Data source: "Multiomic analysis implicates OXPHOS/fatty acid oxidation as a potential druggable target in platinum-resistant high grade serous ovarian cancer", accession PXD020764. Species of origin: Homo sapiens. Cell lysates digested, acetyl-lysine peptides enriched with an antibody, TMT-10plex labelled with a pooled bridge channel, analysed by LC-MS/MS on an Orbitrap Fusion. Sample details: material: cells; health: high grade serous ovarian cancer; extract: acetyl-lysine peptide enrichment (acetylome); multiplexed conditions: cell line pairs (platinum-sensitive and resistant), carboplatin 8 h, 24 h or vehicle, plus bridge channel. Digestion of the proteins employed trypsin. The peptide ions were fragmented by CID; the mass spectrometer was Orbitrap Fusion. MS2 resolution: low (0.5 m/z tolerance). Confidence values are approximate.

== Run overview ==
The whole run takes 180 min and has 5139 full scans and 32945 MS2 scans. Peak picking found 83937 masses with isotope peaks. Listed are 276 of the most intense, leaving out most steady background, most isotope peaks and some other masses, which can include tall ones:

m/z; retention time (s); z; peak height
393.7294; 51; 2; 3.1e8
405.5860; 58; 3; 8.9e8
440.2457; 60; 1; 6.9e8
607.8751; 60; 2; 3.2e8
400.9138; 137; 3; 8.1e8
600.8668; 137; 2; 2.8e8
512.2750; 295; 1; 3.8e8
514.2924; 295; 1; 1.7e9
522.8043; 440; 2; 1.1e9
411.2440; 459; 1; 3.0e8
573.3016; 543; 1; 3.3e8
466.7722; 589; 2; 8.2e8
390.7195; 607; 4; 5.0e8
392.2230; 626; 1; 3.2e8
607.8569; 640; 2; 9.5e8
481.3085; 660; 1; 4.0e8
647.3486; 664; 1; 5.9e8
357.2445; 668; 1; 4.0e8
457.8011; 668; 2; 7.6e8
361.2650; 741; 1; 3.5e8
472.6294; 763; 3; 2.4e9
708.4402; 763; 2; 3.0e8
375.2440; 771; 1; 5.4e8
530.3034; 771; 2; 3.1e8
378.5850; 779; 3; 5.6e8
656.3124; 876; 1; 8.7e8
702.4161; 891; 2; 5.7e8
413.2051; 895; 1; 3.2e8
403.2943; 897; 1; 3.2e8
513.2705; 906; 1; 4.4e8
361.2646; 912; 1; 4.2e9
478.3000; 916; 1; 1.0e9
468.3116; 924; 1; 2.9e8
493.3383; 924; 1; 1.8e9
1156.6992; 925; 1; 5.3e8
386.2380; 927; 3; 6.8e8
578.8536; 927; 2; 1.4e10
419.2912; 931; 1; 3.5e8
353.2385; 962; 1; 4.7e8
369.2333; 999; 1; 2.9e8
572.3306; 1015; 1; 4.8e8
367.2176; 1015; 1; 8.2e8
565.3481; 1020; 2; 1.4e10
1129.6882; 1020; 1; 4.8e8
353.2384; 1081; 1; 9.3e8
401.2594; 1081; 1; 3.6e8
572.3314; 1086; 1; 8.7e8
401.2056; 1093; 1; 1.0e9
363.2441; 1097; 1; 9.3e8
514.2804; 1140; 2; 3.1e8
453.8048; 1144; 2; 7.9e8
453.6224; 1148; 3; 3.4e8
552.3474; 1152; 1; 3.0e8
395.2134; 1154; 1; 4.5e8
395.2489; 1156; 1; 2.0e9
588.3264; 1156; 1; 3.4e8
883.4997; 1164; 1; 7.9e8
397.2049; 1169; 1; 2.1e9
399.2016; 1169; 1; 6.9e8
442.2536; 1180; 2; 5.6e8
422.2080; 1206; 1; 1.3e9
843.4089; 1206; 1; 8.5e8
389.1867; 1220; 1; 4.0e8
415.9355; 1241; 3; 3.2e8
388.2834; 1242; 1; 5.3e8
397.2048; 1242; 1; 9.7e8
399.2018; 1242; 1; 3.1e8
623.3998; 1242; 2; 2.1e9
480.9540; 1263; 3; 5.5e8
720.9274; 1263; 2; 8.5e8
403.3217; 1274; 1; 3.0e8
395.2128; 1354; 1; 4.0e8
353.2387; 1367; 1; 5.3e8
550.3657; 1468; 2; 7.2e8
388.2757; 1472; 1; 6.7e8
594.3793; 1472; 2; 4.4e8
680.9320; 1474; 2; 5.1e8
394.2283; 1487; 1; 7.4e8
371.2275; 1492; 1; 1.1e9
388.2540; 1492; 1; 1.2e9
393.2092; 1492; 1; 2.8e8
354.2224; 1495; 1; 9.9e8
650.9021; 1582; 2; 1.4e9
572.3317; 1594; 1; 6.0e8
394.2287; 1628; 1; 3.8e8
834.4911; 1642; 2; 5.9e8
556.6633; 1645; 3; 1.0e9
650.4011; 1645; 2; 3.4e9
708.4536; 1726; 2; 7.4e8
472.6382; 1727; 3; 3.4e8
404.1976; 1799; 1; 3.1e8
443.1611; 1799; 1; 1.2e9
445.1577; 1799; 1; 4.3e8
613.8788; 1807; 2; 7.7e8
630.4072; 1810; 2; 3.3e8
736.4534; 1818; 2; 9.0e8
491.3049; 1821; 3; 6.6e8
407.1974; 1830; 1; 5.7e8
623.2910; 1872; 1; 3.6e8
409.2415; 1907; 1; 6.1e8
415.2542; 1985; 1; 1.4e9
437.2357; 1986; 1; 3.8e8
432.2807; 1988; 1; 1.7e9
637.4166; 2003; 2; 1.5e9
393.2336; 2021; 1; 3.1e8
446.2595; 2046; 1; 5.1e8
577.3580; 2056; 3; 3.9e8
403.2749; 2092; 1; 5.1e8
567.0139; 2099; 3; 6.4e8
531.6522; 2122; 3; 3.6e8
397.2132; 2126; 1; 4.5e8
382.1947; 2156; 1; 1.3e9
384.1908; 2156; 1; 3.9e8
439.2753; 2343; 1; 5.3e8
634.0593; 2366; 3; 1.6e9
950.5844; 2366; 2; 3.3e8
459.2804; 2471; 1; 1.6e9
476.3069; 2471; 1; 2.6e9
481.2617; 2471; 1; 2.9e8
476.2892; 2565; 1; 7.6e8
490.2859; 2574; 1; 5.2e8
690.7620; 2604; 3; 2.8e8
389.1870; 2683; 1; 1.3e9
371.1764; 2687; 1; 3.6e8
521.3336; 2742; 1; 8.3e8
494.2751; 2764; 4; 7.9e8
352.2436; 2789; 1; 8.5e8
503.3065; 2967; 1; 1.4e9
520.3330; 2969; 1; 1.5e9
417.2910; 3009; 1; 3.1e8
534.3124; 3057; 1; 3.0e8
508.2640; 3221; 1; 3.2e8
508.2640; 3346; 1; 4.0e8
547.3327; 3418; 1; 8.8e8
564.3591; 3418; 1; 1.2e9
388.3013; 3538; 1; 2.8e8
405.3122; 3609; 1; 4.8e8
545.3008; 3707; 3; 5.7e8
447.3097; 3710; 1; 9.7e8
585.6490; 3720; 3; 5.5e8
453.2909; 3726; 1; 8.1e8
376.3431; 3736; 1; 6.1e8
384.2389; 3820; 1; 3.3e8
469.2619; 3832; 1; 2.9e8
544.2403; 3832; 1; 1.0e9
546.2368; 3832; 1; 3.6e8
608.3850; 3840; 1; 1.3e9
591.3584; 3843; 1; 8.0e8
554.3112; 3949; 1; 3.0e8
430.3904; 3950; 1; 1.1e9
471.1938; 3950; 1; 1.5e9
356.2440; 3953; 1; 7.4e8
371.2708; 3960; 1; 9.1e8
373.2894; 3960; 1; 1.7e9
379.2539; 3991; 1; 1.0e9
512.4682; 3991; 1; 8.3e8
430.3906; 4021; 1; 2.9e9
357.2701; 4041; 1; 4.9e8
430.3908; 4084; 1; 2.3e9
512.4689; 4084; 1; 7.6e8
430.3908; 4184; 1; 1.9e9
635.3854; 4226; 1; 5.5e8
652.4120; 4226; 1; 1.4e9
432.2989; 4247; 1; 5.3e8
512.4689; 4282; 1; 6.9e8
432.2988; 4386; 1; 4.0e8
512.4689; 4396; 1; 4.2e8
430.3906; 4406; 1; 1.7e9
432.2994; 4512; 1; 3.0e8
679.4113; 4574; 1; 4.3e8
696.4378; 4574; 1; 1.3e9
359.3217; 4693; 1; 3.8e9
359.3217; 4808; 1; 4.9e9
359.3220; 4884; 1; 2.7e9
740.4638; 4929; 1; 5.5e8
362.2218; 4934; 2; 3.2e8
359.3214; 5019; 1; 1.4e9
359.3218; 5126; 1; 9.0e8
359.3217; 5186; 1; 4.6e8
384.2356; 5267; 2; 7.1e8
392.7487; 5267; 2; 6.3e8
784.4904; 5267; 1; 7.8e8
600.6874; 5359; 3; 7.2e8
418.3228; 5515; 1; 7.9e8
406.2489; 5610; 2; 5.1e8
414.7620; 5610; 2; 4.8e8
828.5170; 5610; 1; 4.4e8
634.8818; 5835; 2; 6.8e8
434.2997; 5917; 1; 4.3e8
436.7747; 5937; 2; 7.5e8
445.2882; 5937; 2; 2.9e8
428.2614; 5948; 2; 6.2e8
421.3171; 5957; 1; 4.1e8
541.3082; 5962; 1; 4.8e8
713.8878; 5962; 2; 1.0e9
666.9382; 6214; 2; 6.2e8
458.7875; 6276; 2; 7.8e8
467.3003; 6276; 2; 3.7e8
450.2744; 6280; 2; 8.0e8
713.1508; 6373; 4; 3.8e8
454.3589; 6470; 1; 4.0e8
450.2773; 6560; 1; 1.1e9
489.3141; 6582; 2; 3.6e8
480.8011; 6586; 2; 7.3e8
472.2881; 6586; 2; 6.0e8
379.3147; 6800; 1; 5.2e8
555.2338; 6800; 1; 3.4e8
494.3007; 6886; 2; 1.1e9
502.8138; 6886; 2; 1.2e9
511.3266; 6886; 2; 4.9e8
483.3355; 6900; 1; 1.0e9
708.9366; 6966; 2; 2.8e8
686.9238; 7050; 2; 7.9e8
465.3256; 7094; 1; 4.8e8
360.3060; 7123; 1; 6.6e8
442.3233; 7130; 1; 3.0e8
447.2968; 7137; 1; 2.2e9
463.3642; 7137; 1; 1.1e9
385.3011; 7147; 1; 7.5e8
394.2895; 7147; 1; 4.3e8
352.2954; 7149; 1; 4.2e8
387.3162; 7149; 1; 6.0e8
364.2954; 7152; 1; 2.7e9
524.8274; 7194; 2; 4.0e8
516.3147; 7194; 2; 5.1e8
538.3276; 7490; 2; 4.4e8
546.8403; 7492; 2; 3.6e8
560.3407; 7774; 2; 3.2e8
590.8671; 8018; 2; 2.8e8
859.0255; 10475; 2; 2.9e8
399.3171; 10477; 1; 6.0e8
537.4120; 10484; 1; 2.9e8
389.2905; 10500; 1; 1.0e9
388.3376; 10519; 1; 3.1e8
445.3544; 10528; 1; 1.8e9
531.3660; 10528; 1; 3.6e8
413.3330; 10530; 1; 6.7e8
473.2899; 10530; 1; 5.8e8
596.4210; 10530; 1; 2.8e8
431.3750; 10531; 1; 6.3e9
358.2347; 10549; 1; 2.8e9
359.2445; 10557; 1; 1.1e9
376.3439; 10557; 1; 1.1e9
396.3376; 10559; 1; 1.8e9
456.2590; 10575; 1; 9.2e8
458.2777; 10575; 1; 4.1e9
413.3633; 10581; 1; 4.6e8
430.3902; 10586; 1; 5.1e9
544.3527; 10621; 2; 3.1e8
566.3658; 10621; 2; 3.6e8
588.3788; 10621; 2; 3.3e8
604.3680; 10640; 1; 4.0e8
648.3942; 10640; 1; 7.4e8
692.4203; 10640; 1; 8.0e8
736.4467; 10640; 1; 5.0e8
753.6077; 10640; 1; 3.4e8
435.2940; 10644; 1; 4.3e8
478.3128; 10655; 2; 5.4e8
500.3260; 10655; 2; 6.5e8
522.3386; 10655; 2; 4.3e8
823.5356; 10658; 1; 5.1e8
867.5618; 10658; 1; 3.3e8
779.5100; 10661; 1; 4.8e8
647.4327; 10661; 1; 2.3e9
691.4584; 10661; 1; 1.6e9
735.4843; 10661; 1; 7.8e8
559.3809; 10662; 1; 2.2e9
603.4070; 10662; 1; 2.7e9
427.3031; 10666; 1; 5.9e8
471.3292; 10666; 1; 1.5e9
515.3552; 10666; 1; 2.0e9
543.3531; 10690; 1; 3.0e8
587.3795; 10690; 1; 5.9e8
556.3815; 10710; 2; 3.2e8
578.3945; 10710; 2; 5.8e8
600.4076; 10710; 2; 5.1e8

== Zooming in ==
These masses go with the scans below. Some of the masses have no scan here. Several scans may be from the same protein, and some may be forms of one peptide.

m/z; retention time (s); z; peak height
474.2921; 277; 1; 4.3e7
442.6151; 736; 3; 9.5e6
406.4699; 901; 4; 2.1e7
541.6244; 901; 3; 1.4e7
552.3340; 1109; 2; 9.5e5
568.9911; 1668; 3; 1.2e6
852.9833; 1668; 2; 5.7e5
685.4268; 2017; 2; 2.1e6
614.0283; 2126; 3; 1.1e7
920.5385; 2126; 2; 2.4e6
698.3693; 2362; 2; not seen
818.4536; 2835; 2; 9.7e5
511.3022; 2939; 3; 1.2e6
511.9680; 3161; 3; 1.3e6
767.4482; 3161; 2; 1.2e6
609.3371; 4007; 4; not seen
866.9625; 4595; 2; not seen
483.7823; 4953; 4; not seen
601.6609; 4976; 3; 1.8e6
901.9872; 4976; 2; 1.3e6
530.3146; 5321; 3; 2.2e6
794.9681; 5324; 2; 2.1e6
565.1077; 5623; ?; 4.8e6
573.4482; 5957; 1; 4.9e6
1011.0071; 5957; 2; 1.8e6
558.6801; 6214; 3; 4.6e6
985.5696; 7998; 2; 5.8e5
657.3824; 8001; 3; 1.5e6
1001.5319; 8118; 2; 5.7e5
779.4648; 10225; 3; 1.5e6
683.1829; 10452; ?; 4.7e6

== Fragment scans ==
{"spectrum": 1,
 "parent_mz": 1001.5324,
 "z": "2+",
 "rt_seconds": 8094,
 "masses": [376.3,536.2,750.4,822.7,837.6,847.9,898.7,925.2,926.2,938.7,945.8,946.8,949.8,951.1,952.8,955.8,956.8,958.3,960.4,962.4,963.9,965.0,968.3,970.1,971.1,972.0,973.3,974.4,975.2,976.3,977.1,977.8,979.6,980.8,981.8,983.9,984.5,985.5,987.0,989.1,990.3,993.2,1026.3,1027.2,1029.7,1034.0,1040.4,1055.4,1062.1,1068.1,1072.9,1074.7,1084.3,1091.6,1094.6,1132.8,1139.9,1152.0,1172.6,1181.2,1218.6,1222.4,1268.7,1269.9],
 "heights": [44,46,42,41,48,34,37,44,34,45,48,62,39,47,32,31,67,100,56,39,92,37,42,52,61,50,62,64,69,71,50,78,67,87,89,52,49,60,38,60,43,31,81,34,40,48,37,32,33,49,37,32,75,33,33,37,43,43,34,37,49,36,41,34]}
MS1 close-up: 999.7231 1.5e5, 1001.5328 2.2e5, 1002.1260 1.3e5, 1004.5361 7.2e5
Suggested sequence: [TMT6plex]-NYSWMDIITIC[Carbamidomethyl]K[TMT6plex] [90%]
Source protein: Acireductone dioxygenase (ADI1, Q9BV57)
Peak identities:
- 376.3: y1
- 536.2: y2
- 750.4: y4
- 1026.3: b6
- 1027.2: b6 isotope
- 1091.6: y7
- 1222.4: y8

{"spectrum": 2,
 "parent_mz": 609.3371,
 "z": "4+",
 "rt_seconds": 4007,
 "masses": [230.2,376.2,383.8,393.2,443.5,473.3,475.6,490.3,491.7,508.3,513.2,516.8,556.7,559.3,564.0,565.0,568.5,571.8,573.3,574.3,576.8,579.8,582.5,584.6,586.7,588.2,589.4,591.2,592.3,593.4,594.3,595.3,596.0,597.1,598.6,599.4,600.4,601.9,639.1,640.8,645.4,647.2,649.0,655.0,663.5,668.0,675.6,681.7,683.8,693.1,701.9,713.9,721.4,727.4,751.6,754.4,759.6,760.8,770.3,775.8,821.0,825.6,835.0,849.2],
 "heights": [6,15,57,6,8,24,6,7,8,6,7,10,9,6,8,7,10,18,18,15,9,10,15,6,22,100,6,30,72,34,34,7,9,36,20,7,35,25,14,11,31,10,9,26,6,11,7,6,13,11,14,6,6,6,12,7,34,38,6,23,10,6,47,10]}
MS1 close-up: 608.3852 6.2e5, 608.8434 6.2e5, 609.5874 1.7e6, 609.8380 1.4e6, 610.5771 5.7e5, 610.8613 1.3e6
Suggested sequence: [TMT6plex]-RPPSAFFLFC[Carbamidomethyl]SEHRPK[TMT6plex] [99%]
Source protein: High mobility group protein B2 (HMGB2, P26583)
Peak identities:
- 376.2: y1
- 383.8: y4^2
- 443.5: b6^2
- 473.3: y2
- 516.8: b7^2
- 571.8: y7^2
- 573.3: b8^2
- 645.4: y8^2
- 647.2: b9^2
- 655.0: b14^3
- 683.8: y15^3
- 701.9: y9^2
- 721.4: b5-17
- 775.8: y10^2
- 835.0: b12^2
- 849.2: y11^2

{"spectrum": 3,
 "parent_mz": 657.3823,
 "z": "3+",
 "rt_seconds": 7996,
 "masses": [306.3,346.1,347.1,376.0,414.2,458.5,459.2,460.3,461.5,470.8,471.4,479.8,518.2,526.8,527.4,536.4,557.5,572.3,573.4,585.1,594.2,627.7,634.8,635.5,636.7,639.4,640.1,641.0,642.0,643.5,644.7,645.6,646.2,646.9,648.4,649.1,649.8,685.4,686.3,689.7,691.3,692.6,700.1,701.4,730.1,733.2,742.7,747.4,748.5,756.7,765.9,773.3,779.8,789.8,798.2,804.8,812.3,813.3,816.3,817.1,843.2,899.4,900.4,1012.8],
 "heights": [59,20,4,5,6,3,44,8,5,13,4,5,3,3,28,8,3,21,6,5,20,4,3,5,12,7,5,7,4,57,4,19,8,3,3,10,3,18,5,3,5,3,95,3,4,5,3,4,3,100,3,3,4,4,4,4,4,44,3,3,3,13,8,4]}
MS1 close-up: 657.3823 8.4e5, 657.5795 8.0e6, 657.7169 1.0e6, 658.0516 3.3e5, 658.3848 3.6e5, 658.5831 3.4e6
Suggested sequence: [TMT6plex]-ALPGMGTTIDVILINGR [99%]
Source protein: Eukaryotic translation initiation factor 5B (EIF5B, O60841)
Peak identities:
- 346.1: y3
- 414.2: b2
- 459.2: y4
- 460.3: y4 isotope
- 470.8: b8-18^2
- 479.8: b8^2
- 527.4: b9-18^2
- 536.4: b9^2
- 557.5: y10^2
- 572.3: y5
- 573.4: y5 isotope
- 594.2: b10^2
- 636.7: y12^2
- 643.5: b11^2
- 685.4: y6
- 686.3: y6 isotope
- 700.1: b12^2
- 756.7: b13^2
- 813.3: b14^2
- 899.4: y8
- 900.4: y8 isotope

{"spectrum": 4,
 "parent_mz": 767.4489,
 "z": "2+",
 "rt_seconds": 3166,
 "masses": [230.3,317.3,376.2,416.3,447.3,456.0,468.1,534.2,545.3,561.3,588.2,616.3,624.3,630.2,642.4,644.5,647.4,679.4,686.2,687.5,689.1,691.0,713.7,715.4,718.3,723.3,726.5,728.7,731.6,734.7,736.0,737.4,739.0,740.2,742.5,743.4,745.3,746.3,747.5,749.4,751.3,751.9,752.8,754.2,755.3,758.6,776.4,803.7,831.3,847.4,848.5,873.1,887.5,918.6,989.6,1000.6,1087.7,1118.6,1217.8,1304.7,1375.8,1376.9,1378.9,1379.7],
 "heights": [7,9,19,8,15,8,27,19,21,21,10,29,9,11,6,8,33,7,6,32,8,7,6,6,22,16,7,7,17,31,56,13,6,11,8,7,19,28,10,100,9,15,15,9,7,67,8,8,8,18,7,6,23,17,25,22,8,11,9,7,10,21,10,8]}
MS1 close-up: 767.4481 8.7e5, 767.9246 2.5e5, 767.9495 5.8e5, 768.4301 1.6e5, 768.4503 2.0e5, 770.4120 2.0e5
Suggested sequence: [TMT6plex]-SVEAAAELSAK[TMT6plex] [99%]
Source protein: Parathymosin (PTMS, P20962)
Peak identities:
- 317.3: b1
- 376.2: y1
- 416.3: b2
- 447.3: y2
- 534.2: y3
- 545.3: b3
- 616.3: b4
- 647.4: y4
- 687.5: b5
- 758.6: p-18^2
- 776.4: y5
- 847.4: y6
- 848.5: y6 isotope
- 887.5: b7
- 918.6: y7
- 989.6: y8
- 1000.6: b8
- 1087.7: b9
- 1118.6: y9
- 1217.8: y10

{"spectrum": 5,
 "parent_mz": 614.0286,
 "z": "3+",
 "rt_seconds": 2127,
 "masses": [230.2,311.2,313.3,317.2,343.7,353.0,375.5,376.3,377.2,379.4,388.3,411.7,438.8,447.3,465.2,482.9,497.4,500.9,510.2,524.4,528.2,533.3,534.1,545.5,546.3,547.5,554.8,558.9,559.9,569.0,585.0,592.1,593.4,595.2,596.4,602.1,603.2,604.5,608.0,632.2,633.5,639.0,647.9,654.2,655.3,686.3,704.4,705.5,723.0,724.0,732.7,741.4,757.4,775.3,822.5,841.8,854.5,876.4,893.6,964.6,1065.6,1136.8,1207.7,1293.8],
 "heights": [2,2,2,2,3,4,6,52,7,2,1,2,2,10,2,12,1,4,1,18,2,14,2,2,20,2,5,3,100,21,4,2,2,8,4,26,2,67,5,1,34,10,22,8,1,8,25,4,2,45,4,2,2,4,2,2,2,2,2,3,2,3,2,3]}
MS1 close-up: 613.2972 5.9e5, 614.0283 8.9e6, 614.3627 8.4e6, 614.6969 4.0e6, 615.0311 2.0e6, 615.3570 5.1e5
Suggested sequence: [TMT6plex]-QAGPAPAAATAASK[Acetyl]K[TMT6plex] [99%]
Source protein: Death-inducer obliterator 1 (DIDO1, Q9BTC0)
Peak identities:
- 317.2: y3^2
- 353.0: y4^2
- 376.3: y1
- 377.2: y1 isotope
- 411.7: b7^2
- 447.3: b8^2
- 482.9: b9^2
- 500.9: y8-18^2
- 524.4: b10-18^2
- 533.3: b10^2
- 545.5: y9^2
- 546.3: y2
- 547.5: y2 isotope
- 559.9: b11-18^2
- 569.0: b11^2
- 585.0: y10-18^2
- 595.2: b12-18^2
- 604.5: b12^2
- 633.5: y3
- 639.0: b13-18^2
- 647.9: b13^2
- 654.2: b5
- 655.3: b5 isotope
- 686.3: y4-18
- 704.4: y4
- 705.5: y4 isotope
- 724.0: b14-18^2
- 775.3: y5
- 822.5: b7
- 964.6: b9
- 1065.6: b10
- 1136.8: b11
- 1207.7: b12

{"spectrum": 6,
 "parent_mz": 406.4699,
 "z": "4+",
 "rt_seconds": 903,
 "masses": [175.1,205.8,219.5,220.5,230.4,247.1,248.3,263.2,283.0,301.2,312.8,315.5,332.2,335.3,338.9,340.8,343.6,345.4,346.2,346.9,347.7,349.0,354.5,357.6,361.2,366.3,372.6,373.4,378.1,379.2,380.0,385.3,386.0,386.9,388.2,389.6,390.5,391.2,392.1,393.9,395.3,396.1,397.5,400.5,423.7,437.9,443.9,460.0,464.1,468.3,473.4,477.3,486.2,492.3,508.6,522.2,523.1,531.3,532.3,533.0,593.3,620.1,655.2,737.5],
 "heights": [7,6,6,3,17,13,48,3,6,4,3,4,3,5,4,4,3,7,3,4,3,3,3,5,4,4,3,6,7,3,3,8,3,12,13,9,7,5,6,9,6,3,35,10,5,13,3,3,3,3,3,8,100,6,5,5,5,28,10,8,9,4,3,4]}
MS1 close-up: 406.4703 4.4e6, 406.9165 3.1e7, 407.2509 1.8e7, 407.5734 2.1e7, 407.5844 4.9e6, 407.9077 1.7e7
Suggested sequence: [TMT6plex]-AHGELHEQFK[Acetyl]R [98%]
Source protein: Dedicator of cytokinesis protein 7 (DOCK7, Q96N67)
Peak identities:
- 175.1: y1
- 247.1: y3^2
- 248.3: b3^2
- 301.2: b1
- 437.9: b6^2
- 492.3: y3
- 593.3: y9^2
- 737.5: b5

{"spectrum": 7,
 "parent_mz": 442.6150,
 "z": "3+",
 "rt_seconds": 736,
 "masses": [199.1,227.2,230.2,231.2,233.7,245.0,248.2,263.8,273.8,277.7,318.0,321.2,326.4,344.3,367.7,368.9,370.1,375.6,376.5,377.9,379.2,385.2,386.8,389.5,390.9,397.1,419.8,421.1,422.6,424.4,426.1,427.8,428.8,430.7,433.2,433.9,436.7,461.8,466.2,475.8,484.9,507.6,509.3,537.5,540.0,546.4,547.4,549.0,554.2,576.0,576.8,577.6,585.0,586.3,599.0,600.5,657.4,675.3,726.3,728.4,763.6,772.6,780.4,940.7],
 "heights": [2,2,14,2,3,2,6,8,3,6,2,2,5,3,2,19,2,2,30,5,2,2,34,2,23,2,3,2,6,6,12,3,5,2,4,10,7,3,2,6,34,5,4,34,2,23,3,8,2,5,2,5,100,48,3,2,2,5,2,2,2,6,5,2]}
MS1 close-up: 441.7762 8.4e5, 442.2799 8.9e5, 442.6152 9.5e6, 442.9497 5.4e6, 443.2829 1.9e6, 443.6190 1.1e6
Suggested sequence: [TMT6plex]-RPAPEK[Acetyl]K[TMT6plex] [99%]
Source protein: Death-inducer obliterator 1 (DIDO1, Q9BTC0)
Peak identities:
- 326.4: b4^2
- 376.5: y1
- 386.8: y4^2
- 390.9: b5^2
- 475.8: b6^2
- 546.4: y2
- 547.4: y2 isotope
- 657.4: y3-18
- 675.3: y3
- 772.6: y4
- 780.4: b5
- 940.7: y6

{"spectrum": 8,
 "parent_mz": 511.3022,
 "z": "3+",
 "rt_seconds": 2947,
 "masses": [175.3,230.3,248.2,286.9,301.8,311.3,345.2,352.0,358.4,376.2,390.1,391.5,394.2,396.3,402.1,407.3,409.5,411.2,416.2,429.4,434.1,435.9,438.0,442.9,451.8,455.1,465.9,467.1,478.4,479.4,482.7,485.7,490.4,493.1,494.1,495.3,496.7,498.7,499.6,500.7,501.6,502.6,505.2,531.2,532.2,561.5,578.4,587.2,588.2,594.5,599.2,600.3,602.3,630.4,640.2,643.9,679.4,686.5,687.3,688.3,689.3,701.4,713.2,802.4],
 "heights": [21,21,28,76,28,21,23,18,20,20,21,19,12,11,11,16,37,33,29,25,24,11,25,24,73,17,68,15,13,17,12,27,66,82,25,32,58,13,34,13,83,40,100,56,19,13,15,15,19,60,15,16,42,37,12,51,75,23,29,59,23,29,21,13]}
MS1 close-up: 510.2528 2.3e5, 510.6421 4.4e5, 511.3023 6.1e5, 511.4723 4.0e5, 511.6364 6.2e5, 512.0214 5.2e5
Suggested sequence: [TMT6plex]-RSSGLTAVWVAR [99%]
Source protein: Coatomer subunit alpha (COPA, P53621)
Peak identities:
- 175.3: y1
- 345.2: y3
- 358.4: a1
- 402.1: y7^2
- 416.2: b6^2
- 451.8: b7^2
- 501.6: b8^2
- 531.2: y4
- 532.2: y4 isotope
- 594.5: b9^2
- 600.3: b4-17
- 630.4: y5
- 643.9: b10^2
- 679.4: b11^2
- 701.4: y6
- 802.4: y7

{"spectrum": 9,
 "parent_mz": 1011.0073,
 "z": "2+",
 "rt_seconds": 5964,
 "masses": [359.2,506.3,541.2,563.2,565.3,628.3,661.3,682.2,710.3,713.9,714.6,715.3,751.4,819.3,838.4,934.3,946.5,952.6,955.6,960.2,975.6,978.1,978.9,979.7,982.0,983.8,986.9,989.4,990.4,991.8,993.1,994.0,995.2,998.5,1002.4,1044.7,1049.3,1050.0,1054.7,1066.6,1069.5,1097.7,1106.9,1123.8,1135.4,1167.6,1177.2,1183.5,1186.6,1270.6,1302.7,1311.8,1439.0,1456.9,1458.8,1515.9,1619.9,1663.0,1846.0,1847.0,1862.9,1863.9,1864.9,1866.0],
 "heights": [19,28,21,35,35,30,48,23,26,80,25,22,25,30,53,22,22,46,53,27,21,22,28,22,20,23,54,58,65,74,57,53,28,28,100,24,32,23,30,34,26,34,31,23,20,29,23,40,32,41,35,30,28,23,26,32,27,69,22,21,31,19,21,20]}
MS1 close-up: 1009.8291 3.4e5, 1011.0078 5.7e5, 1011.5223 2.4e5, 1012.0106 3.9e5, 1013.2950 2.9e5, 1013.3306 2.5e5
Suggested sequence: [TMT6plex]-EFGFQNNGFSVYINR [99%]
Source protein: Nuclear protein localization protein 4 homolog (NPLOC4, Q8TAT6)
Peak identities:
- 359.2: b1
- 506.3: b2
- 563.2: b3
- 565.3: y4
- 710.3: b4
- 751.4: y6
- 838.4: b5
- 952.6: b6
- 955.6: y8
- 1002.4: p-18^2
- 1066.6: b7
- 1069.5: y9
- 1123.8: b8
- 1183.5: y10
- 1270.6: b9
- 1311.8: y11
- 1456.9: b11
- 1458.8: y12
- 1515.9: y13
- 1619.9: b12
- 1663.0: y14

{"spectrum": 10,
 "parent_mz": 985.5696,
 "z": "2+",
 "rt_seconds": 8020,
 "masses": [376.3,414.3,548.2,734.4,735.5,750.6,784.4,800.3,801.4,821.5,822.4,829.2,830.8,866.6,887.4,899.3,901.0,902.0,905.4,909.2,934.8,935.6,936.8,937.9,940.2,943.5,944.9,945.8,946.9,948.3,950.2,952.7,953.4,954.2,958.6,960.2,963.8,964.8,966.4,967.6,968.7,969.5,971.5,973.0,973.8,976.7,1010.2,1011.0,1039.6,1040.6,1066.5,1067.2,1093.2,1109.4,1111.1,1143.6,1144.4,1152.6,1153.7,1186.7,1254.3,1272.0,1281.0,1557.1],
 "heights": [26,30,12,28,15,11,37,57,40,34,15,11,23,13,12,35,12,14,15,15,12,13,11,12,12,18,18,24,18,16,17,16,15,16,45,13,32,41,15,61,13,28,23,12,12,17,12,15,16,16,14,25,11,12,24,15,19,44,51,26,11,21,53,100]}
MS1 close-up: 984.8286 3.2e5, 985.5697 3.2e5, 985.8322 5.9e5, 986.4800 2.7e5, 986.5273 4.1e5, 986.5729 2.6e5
Suggested sequence: [TMT6plex]-ALPGMGTTIDVILINGR [90%]
Source protein: Eukaryotic translation initiation factor 5B (EIF5B, O60841)
Peak identities:
- 414.3: b2
- 784.4: y7
- 899.3: y8
- 958.6: b8
- 976.7: p-18^2
- 1186.7: b10
- 1272.0: y12
- 1557.1: y15

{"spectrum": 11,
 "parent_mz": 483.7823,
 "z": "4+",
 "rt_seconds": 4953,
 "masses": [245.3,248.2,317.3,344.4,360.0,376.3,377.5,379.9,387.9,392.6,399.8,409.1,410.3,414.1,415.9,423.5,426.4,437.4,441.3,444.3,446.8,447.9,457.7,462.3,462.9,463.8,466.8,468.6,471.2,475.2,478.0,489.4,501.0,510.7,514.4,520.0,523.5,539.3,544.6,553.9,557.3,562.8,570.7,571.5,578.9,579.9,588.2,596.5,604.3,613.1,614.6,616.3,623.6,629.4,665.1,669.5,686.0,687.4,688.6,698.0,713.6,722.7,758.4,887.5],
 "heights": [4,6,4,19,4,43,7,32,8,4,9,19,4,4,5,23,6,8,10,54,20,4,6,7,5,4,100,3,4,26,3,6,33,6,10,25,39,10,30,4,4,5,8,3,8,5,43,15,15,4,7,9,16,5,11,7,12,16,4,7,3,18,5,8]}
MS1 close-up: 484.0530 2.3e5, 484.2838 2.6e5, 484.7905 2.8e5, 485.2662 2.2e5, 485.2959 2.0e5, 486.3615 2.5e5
Against scan 4, the neutral mass is about 398.22 Da heavier. Recurring here: scan 4's b1, b4, b5, b7 and y1.
Suggested sequence: [TMT6plex]-SVEAAAELSAK[Acetyl]DLK[TMT6plex] [99%]
Source protein: Parathymosin (PTMS, P20962)
Peak identities:
- 317.3: b1
- 344.4: b5^2
- 376.3: y1
- 377.5: y1 isotope
- 379.9: b6^2
- 423.5: y5^2
- 444.3: b7^2
- 466.8: y6^2
- 489.4: y2
- 501.0: b8^2
- 514.4: y7-18^2
- 523.5: y7^2
- 544.6: b9^2
- 578.9: y8-18^2
- 588.2: y8^2
- 604.3: y3
- 616.3: b4
- 623.6: y9^2
- 665.1: b11^2
- 687.4: b5
- 722.7: b12^2
- 758.4: b6
- 887.5: b7

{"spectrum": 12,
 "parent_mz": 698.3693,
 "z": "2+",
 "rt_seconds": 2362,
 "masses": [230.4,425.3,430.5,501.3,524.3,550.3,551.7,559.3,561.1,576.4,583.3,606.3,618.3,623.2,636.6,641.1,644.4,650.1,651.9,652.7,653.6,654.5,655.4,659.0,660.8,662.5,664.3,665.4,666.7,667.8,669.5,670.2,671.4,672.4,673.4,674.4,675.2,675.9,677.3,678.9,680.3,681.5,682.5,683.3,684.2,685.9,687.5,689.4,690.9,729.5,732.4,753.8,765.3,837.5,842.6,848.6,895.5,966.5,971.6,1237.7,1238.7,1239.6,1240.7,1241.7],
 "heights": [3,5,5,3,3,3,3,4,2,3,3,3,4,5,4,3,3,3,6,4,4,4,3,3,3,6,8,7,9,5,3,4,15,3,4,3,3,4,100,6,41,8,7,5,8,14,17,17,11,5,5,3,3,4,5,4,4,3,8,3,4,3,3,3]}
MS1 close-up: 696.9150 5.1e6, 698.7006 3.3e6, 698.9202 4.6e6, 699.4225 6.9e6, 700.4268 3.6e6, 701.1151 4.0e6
Suggested sequence: [TMT6plex]-AEEK[Acetyl]LESYR [90%]
Source protein: G patch domain-containing protein 11 (GPATCH11, Q8N954)
Peak identities:
- 425.3: y3
- 430.5: b2
- 689.4: p-18^2
- 729.5: b4
- 837.5: y6
- 842.6: b5
- 966.5: y7
- 971.6: b6

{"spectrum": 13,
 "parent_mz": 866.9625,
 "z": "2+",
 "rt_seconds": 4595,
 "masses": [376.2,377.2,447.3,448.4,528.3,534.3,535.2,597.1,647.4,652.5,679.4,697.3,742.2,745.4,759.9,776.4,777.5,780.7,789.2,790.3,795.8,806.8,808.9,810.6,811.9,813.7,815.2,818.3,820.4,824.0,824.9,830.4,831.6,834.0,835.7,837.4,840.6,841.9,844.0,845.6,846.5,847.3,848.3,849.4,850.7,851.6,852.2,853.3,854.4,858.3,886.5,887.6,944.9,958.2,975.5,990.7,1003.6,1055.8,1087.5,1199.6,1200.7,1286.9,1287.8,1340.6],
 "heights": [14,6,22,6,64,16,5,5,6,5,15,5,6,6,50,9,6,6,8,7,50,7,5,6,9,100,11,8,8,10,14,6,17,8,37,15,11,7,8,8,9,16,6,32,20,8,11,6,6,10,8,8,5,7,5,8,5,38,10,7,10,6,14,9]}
Against scan 4, this peptide measures about 199.03 Da heavier. The peaks in common include that scan's y1, y2, y3, y4, y5 and y6. Shifted by that mass: scan 4's b4 to 815.2 (b7 here), b5 to 886.5 (b8 here).
Suggested sequence: [Acetyl]-SEK[Acetyl]SVEAAAELSAK[TMT6plex] [99%]
Source protein: Parathymosin (PTMS, P20962)
Peak identities:
- 376.2: y1
- 447.3: y2
- 448.4: y2 isotope
- 534.3: y3
- 535.2: y3 isotope
- 597.1: b5-18
- 647.4: y4
- 679.4: b13^2
- 776.4: y5
- 815.2: b7
- 830.4: y6-17
- 847.3: y6
- 848.3: y6 isotope
- 886.5: b8
- 1340.6: b13-17

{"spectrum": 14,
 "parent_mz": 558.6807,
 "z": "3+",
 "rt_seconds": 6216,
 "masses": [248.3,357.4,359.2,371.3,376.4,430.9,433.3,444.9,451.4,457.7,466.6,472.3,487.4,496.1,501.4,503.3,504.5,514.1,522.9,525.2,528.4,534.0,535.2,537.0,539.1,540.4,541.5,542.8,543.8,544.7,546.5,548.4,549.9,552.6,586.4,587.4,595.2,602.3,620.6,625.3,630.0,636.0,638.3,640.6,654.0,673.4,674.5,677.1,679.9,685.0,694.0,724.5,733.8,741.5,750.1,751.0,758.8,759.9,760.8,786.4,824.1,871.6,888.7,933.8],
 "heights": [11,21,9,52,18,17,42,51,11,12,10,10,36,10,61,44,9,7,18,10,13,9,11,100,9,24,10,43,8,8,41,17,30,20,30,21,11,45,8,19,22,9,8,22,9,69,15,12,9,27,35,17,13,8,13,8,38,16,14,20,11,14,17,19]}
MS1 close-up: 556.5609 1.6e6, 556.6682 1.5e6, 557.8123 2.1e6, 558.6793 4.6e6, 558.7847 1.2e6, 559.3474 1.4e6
Suggested sequence: [TMT6plex]-RILEFIAVSQLR [99%]
Source protein: Lon protease homolog, mitochondrial (LONP1, P36776)
Peak identities:
- 371.3: b4^2
- 444.9: b5^2
- 501.4: b6^2
- 503.3: y4
- 504.5: y4 isotope
- 537.0: b7^2
- 586.4: b8^2
- 602.3: y5
- 630.0: b9^2
- 673.4: y6
- 674.5: y6 isotope
- 694.0: b10^2
- 724.5: b4-17
- 741.5: b4
- 786.4: y7
- 871.6: b5-17

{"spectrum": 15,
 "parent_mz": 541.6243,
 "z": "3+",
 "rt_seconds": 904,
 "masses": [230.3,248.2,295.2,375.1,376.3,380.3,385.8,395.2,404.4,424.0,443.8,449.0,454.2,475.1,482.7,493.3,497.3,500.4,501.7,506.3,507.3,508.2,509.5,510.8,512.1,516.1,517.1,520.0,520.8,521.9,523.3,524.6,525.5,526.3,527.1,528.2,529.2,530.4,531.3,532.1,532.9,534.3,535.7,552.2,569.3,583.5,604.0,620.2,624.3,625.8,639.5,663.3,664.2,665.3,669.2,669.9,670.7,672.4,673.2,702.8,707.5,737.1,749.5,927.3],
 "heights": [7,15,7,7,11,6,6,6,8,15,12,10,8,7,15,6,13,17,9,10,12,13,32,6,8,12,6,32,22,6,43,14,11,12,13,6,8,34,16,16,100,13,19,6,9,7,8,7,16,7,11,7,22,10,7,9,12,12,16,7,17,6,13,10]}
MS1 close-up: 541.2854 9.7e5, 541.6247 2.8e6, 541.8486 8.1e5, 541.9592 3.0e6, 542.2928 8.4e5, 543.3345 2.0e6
Suggested sequence: [TMT6plex]-AHGELHEQFK[Acetyl]R [60%]; or other [40%]
Source protein: Dedicator of cytokinesis protein 7 (DOCK7, Q96N67), if the peptide is right
Peak identities:
- 248.2: b3^2
- 443.8: y6^2
- 500.4: y7^2
- 535.7: p-18^3
- 624.3: b4
- 749.5: y5

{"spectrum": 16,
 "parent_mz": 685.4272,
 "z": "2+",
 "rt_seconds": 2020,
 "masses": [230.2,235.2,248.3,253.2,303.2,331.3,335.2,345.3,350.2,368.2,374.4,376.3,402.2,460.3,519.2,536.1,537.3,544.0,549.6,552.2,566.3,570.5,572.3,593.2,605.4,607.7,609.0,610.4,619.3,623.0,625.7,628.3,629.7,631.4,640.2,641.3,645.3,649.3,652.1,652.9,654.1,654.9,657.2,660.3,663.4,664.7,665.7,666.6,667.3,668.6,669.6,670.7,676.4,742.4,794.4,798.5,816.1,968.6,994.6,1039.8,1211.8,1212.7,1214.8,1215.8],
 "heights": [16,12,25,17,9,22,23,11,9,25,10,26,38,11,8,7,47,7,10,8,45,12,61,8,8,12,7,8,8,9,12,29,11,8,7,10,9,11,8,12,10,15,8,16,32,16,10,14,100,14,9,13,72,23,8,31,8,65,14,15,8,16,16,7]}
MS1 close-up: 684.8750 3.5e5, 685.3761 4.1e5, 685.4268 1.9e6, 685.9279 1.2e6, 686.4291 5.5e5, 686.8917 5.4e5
Suggested sequence: [TMT6plex]-TAPEK[Acetyl]PVK[TMT6plex] [95%]
Source protein: Transcription factor Sp3 (SP3, Q02447)
Peak identities:
- 303.2: a1
- 331.3: b1
- 374.4: a2
- 376.3: y1
- 402.2: b2
- 572.3: y3
- 610.4: b4-18
- 628.3: b4
- 676.4: p-18^2
- 742.4: y4
- 798.5: b5
- 968.6: y6
- 994.6: b7
- 1039.8: y7

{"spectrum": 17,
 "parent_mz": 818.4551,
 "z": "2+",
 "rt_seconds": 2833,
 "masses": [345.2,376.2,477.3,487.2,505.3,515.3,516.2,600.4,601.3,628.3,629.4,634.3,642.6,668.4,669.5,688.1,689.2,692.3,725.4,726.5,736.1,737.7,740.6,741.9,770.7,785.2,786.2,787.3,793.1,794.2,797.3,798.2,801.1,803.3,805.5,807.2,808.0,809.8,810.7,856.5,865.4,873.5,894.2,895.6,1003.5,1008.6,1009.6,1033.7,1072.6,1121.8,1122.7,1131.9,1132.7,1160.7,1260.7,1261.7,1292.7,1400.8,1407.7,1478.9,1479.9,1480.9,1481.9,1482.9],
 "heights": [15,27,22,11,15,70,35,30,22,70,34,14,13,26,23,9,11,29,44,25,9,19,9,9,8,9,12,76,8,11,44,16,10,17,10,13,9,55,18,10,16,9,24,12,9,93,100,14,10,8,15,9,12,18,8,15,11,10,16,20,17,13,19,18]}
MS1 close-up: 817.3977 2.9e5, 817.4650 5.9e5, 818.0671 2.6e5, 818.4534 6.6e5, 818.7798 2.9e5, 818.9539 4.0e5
Suggested sequence: [TMT6plex]-DK[Acetyl]LPNYEEK[TMT6plex] [99%]
Source protein: Acireductone dioxygenase (ADI1, Q9BV57)
Peak identities:
- 345.2: b1
- 376.2: y1
- 487.2: a2 or y2-18
- 505.3: y2
- 515.3: b2
- 600.4: a3
- 628.3: b3
- 629.4: b3 isotope
- 634.3: y3
- 725.4: b4
- 726.5: b4 isotope
- 797.3: y4
- 798.2: y4 isotope
- 809.8: p-18^2
- 1008.6: y6
- 1260.7: b8

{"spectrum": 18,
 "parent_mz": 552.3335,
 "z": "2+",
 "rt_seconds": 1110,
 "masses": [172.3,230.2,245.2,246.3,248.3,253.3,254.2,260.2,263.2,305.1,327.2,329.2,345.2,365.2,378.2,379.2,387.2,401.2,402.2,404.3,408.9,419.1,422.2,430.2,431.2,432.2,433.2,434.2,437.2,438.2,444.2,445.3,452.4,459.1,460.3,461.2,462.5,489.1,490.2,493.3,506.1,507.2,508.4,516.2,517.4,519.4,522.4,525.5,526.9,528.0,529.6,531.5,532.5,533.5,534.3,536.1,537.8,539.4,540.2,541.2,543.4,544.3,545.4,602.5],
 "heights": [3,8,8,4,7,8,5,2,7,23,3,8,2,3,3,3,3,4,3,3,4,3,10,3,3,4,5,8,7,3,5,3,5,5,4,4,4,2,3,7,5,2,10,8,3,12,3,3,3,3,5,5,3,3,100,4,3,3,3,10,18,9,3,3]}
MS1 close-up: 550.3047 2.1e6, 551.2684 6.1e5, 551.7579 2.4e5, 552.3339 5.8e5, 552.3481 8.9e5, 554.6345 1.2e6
Suggested sequence: no peptide assigned

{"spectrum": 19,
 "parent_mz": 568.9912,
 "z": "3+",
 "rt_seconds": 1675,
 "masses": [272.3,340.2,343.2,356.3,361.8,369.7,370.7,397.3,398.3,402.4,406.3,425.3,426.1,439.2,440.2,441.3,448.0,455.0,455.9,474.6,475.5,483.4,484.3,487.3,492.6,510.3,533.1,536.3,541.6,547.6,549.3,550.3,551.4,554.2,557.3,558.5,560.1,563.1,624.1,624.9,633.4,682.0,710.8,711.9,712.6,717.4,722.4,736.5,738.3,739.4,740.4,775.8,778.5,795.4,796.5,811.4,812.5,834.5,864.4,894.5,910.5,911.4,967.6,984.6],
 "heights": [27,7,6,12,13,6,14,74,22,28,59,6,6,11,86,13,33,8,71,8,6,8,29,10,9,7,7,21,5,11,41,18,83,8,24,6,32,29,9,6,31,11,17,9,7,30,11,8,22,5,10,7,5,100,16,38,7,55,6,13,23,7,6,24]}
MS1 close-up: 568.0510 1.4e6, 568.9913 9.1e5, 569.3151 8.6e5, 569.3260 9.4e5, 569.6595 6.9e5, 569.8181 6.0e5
Suggested sequence: [TMT6plex]-TAPPGSAVGK[Acetyl]QPAPR [99%]
Source protein: Death-inducer obliterator 1 (DIDO1, Q9BTC0)
Peak identities:
- 272.3: y2
- 343.2: y3
- 369.7: y6^2
- 370.7: y11^3 or b6^2
- 402.4: b2
- 406.3: b7^2
- 440.2: y4
- 441.3: y4 isotope
- 448.0: y8^2
- 455.9: b8^2
- 483.4: y9^2
- 484.3: b9^2
- 563.1: p-18^3
- 633.4: b11^2
- 682.0: b12^2
- 717.4: b13^2
- 722.4: b6-18
- 738.3: y6
- 739.4: y6 isotope
- 740.4: b6
- 795.4: y7
- 796.5: y7 isotope
- 811.4: b7
- 812.5: b7 isotope
- 894.5: y8
- 910.5: b8
- 911.4: b8 isotope
- 967.6: b9

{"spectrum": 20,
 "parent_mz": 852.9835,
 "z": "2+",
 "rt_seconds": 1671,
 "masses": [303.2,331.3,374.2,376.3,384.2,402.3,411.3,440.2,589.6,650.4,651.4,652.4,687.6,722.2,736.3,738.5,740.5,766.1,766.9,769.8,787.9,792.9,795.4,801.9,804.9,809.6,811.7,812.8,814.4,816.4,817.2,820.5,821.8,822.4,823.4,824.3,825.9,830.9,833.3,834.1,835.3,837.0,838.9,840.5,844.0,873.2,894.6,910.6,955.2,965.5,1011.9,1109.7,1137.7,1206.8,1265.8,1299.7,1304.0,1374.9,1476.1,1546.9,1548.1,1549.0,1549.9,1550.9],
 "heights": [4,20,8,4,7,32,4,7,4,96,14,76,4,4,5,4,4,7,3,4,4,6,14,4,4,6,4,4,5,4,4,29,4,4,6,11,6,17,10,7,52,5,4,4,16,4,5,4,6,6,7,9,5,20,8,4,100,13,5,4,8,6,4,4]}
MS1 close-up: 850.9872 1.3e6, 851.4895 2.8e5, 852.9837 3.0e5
Same neutral mass as scan 19, at another charge and at about the same time. Shared peaks include scan 19's b2, b6, b7, b8, y4, y6, y7 and y8.
Suggested sequence: [TMT6plex]-TAPPGSAVGK[Acetyl]QPAPR [99%]
Source protein: Death-inducer obliterator 1 (DIDO1, Q9BTC0)
Peak identities:
- 303.2: a1
- 331.3: b1
- 374.2: a2
- 384.2: b2-18
- 402.3: b2
- 440.2: y4
- 652.4: y13^2
- 738.5: y6
- 740.5: b6
- 795.4: y7
- 811.7: b7
- 844.0: p-18^2
- 894.6: y8
- 910.6: b8
- 965.5: y9
- 1109.7: y11
- 1137.7: b10
- 1206.8: y12
- 1265.8: b11
- 1304.0: y13
- 1374.9: y14

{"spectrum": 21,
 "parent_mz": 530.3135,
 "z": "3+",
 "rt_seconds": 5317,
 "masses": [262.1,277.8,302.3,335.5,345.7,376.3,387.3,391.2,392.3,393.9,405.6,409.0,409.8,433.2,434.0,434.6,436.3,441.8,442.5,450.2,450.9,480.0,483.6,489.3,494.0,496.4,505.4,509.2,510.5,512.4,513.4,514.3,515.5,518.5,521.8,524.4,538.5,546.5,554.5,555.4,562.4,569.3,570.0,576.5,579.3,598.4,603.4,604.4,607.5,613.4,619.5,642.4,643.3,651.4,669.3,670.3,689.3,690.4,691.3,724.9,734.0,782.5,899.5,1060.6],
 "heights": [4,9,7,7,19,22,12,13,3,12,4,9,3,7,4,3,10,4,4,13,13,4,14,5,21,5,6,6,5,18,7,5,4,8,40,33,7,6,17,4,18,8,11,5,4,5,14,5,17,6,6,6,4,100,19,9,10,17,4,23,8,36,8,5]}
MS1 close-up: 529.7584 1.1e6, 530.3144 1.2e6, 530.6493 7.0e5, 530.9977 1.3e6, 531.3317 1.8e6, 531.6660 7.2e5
Suggested sequence: [TMT6plex]-WLC[Carbamidomethyl]PLSGK[Acetyl]K[TMT6plex] [99%]
Source protein: Serrate RNA effector molecule homolog (SRRT, Q9BXP5)
Peak identities:
- 302.3: y3^2
- 345.7: y4^2
- 376.3: y1
- 450.2: b5^2
- 450.9: y6^2
- 494.0: b6^2
- 521.8: y7-18^2 or b7^2
- 524.4: p-18^3
- 546.5: y2
- 603.4: y3
- 604.4: y3 isotope
- 607.5: b8^2
- 689.3: b3
- 690.4: y4
- 691.3: y4 isotope
- 899.5: b5
- 1060.6: y7

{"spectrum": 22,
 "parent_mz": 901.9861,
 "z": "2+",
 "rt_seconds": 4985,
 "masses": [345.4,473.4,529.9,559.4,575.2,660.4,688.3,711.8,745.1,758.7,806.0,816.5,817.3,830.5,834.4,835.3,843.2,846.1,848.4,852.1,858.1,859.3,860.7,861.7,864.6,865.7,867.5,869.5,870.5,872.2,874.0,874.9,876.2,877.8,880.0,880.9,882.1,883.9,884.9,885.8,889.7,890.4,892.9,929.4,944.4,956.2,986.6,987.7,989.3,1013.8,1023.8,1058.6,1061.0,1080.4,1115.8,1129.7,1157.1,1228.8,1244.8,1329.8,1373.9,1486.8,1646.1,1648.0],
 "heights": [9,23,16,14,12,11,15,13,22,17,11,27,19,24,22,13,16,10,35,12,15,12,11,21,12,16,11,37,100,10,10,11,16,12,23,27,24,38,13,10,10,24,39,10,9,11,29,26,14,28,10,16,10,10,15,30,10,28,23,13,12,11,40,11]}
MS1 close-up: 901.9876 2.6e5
Suggested sequence: [TMT6plex]-SLEEEK[Acetyl]AAVTEAVR [99%]
Source protein: Serine--tRNA ligase, mitochondrial (SARS2, Q9NP81)
Peak identities:
- 345.4: y3
- 559.4: b3
- 575.2: y5
- 660.4: a4
- 688.3: b4
- 816.5: y8
- 892.9: p-18^2
- 986.6: y9
- 1058.6: b7
- 1115.8: y10
- 1129.7: b8
- 1228.8: b9
- 1244.8: y11
- 1329.8: b10
- 1373.9: y12
- 1486.8: y13

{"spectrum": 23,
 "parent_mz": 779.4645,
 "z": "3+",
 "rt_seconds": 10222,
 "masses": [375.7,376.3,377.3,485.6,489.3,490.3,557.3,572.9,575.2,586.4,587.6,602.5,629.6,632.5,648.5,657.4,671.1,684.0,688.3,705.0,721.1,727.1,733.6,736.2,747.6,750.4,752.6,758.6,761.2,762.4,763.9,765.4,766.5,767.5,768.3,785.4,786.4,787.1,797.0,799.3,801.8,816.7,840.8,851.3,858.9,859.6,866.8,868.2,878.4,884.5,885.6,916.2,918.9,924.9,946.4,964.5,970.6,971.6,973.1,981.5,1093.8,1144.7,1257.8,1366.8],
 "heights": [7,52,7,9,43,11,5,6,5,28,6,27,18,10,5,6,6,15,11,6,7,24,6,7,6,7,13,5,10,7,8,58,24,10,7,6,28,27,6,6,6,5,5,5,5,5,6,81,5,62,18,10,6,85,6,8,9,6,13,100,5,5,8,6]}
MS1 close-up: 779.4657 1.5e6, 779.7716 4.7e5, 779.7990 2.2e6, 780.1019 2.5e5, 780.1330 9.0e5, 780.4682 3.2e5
Suggested sequence: [TMT6plex]-VGVWNVPYISNIYLIK[TMT6plex] [99%]
Source protein: Procollagen-lysine,2-oxoglutarate 5-dioxygenase 1 (PLOD1, Q02809)
Peak identities:
- 376.3: y1
- 377.3: y1 isotope
- 489.3: y2
- 490.3: y2 isotope
- 572.9: b8^2
- 602.5: y3
- 629.6: b9^2
- 727.1: y10^2
- 747.6: y4-18
- 765.4: y4
- 766.5: y4 isotope
- 785.4: b5
- 786.4: b12^2
- 858.9: b13-18^2
- 868.2: b13^2
- 884.5: b6
- 885.6: b6 isotope
- 924.9: b14^2
- 964.5: b7-17
- 981.5: b7
- 1144.7: b8
- 1257.8: b9

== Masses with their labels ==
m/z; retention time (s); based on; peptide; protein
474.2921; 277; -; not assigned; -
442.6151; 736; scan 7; [TMT6plex]-RPAPEK[Acetyl]K[TMT6plex]; DIDO1
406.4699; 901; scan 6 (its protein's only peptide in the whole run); [TMT6plex]-AHGELHEQFK[Acetyl]R; DOCK7 (rests on one peptide)
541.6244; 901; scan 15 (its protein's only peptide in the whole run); [TMT6plex]-AHGELHEQFK[Acetyl]R (uncertain); DOCK7, if the peptide is right (rests on one peptide)
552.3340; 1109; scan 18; not assigned; -
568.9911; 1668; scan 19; [TMT6plex]-TAPPGSAVGK[Acetyl]QPAPR; DIDO1
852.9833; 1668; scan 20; [TMT6plex]-TAPPGSAVGK[Acetyl]QPAPR; DIDO1
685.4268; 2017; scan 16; [TMT6plex]-TAPEK[Acetyl]PVK[TMT6plex]; SP3
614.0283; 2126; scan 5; [TMT6plex]-QAGPAPAAATAASK[Acetyl]K[TMT6plex]; DIDO1
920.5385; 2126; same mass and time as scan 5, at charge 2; [TMT6plex]-QAGPAPAAATAASK[Acetyl]K[TMT6plex]; DIDO1
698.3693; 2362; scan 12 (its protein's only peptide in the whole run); [TMT6plex]-AEEK[Acetyl]LESYR; GPATCH11 (rests on one peptide)
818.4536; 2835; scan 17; [TMT6plex]-DK[Acetyl]LPNYEEK[TMT6plex]; ADI1
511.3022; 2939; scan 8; [TMT6plex]-RSSGLTAVWVAR; COPA
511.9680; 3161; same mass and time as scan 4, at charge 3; [TMT6plex]-SVEAAAELSAK[TMT6plex]; PTMS
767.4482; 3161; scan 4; [TMT6plex]-SVEAAAELSAK[TMT6plex]; PTMS
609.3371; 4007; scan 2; [TMT6plex]-RPPSAFFLFC[Carbamidomethyl]SEHRPK[TMT6plex]; HMGB2
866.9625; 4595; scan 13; [Acetyl]-SEK[Acetyl]SVEAAAELSAK[TMT6plex]; PTMS
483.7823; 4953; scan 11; [TMT6plex]-SVEAAAELSAK[Acetyl]DLK[TMT6plex]; PTMS
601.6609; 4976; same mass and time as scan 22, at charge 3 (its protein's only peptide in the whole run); [TMT6plex]-SLEEEK[Acetyl]AAVTEAVR; SARS2 (rests on one peptide)
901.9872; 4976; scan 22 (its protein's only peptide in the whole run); [TMT6plex]-SLEEEK[Acetyl]AAVTEAVR; SARS2 (rests on one peptide)
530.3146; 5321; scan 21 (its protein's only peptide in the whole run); [TMT6plex]-WLC[Carbamidomethyl]PLSGK[Acetyl]K[TMT6plex]; SRRT (rests on one peptide)
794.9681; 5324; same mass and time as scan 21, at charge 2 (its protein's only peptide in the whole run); [TMT6plex]-WLC[Carbamidomethyl]PLSGK[Acetyl]K[TMT6plex]; SRRT (rests on one peptide)
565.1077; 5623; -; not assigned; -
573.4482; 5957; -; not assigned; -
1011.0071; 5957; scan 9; [TMT6plex]-EFGFQNNGFSVYINR; NPLOC4
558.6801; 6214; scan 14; [TMT6plex]-RILEFIAVSQLR; LONP1
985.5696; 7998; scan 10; [TMT6plex]-ALPGMGTTIDVILINGR; EIF5B
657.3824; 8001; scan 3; [TMT6plex]-ALPGMGTTIDVILINGR; EIF5B
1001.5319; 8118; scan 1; [TMT6plex]-NYSWMDIITIC[Carbamidomethyl]K[TMT6plex]; ADI1
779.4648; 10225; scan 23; [TMT6plex]-VGVWNVPYISNIYLIK[TMT6plex]; PLOD1
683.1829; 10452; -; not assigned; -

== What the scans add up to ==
- Scans 1 and 17: 2 peptides of Acireductone dioxygenase (ADI1, Q9BV57). These scans cover residues 60-80 of its 179 residues.
- Scans 4, 11 and 13: 3 peptides of Parathymosin (PTMS, P20962). These scans cover residues 2-18 of its 102 residues.
- Scans 5, 7, 19 and 20: 3 peptides of Death-inducer obliterator 1 (DIDO1, Q9BTC0). These scans cover residues 469-475, 550-564 and 613-627 of its 2240 residues.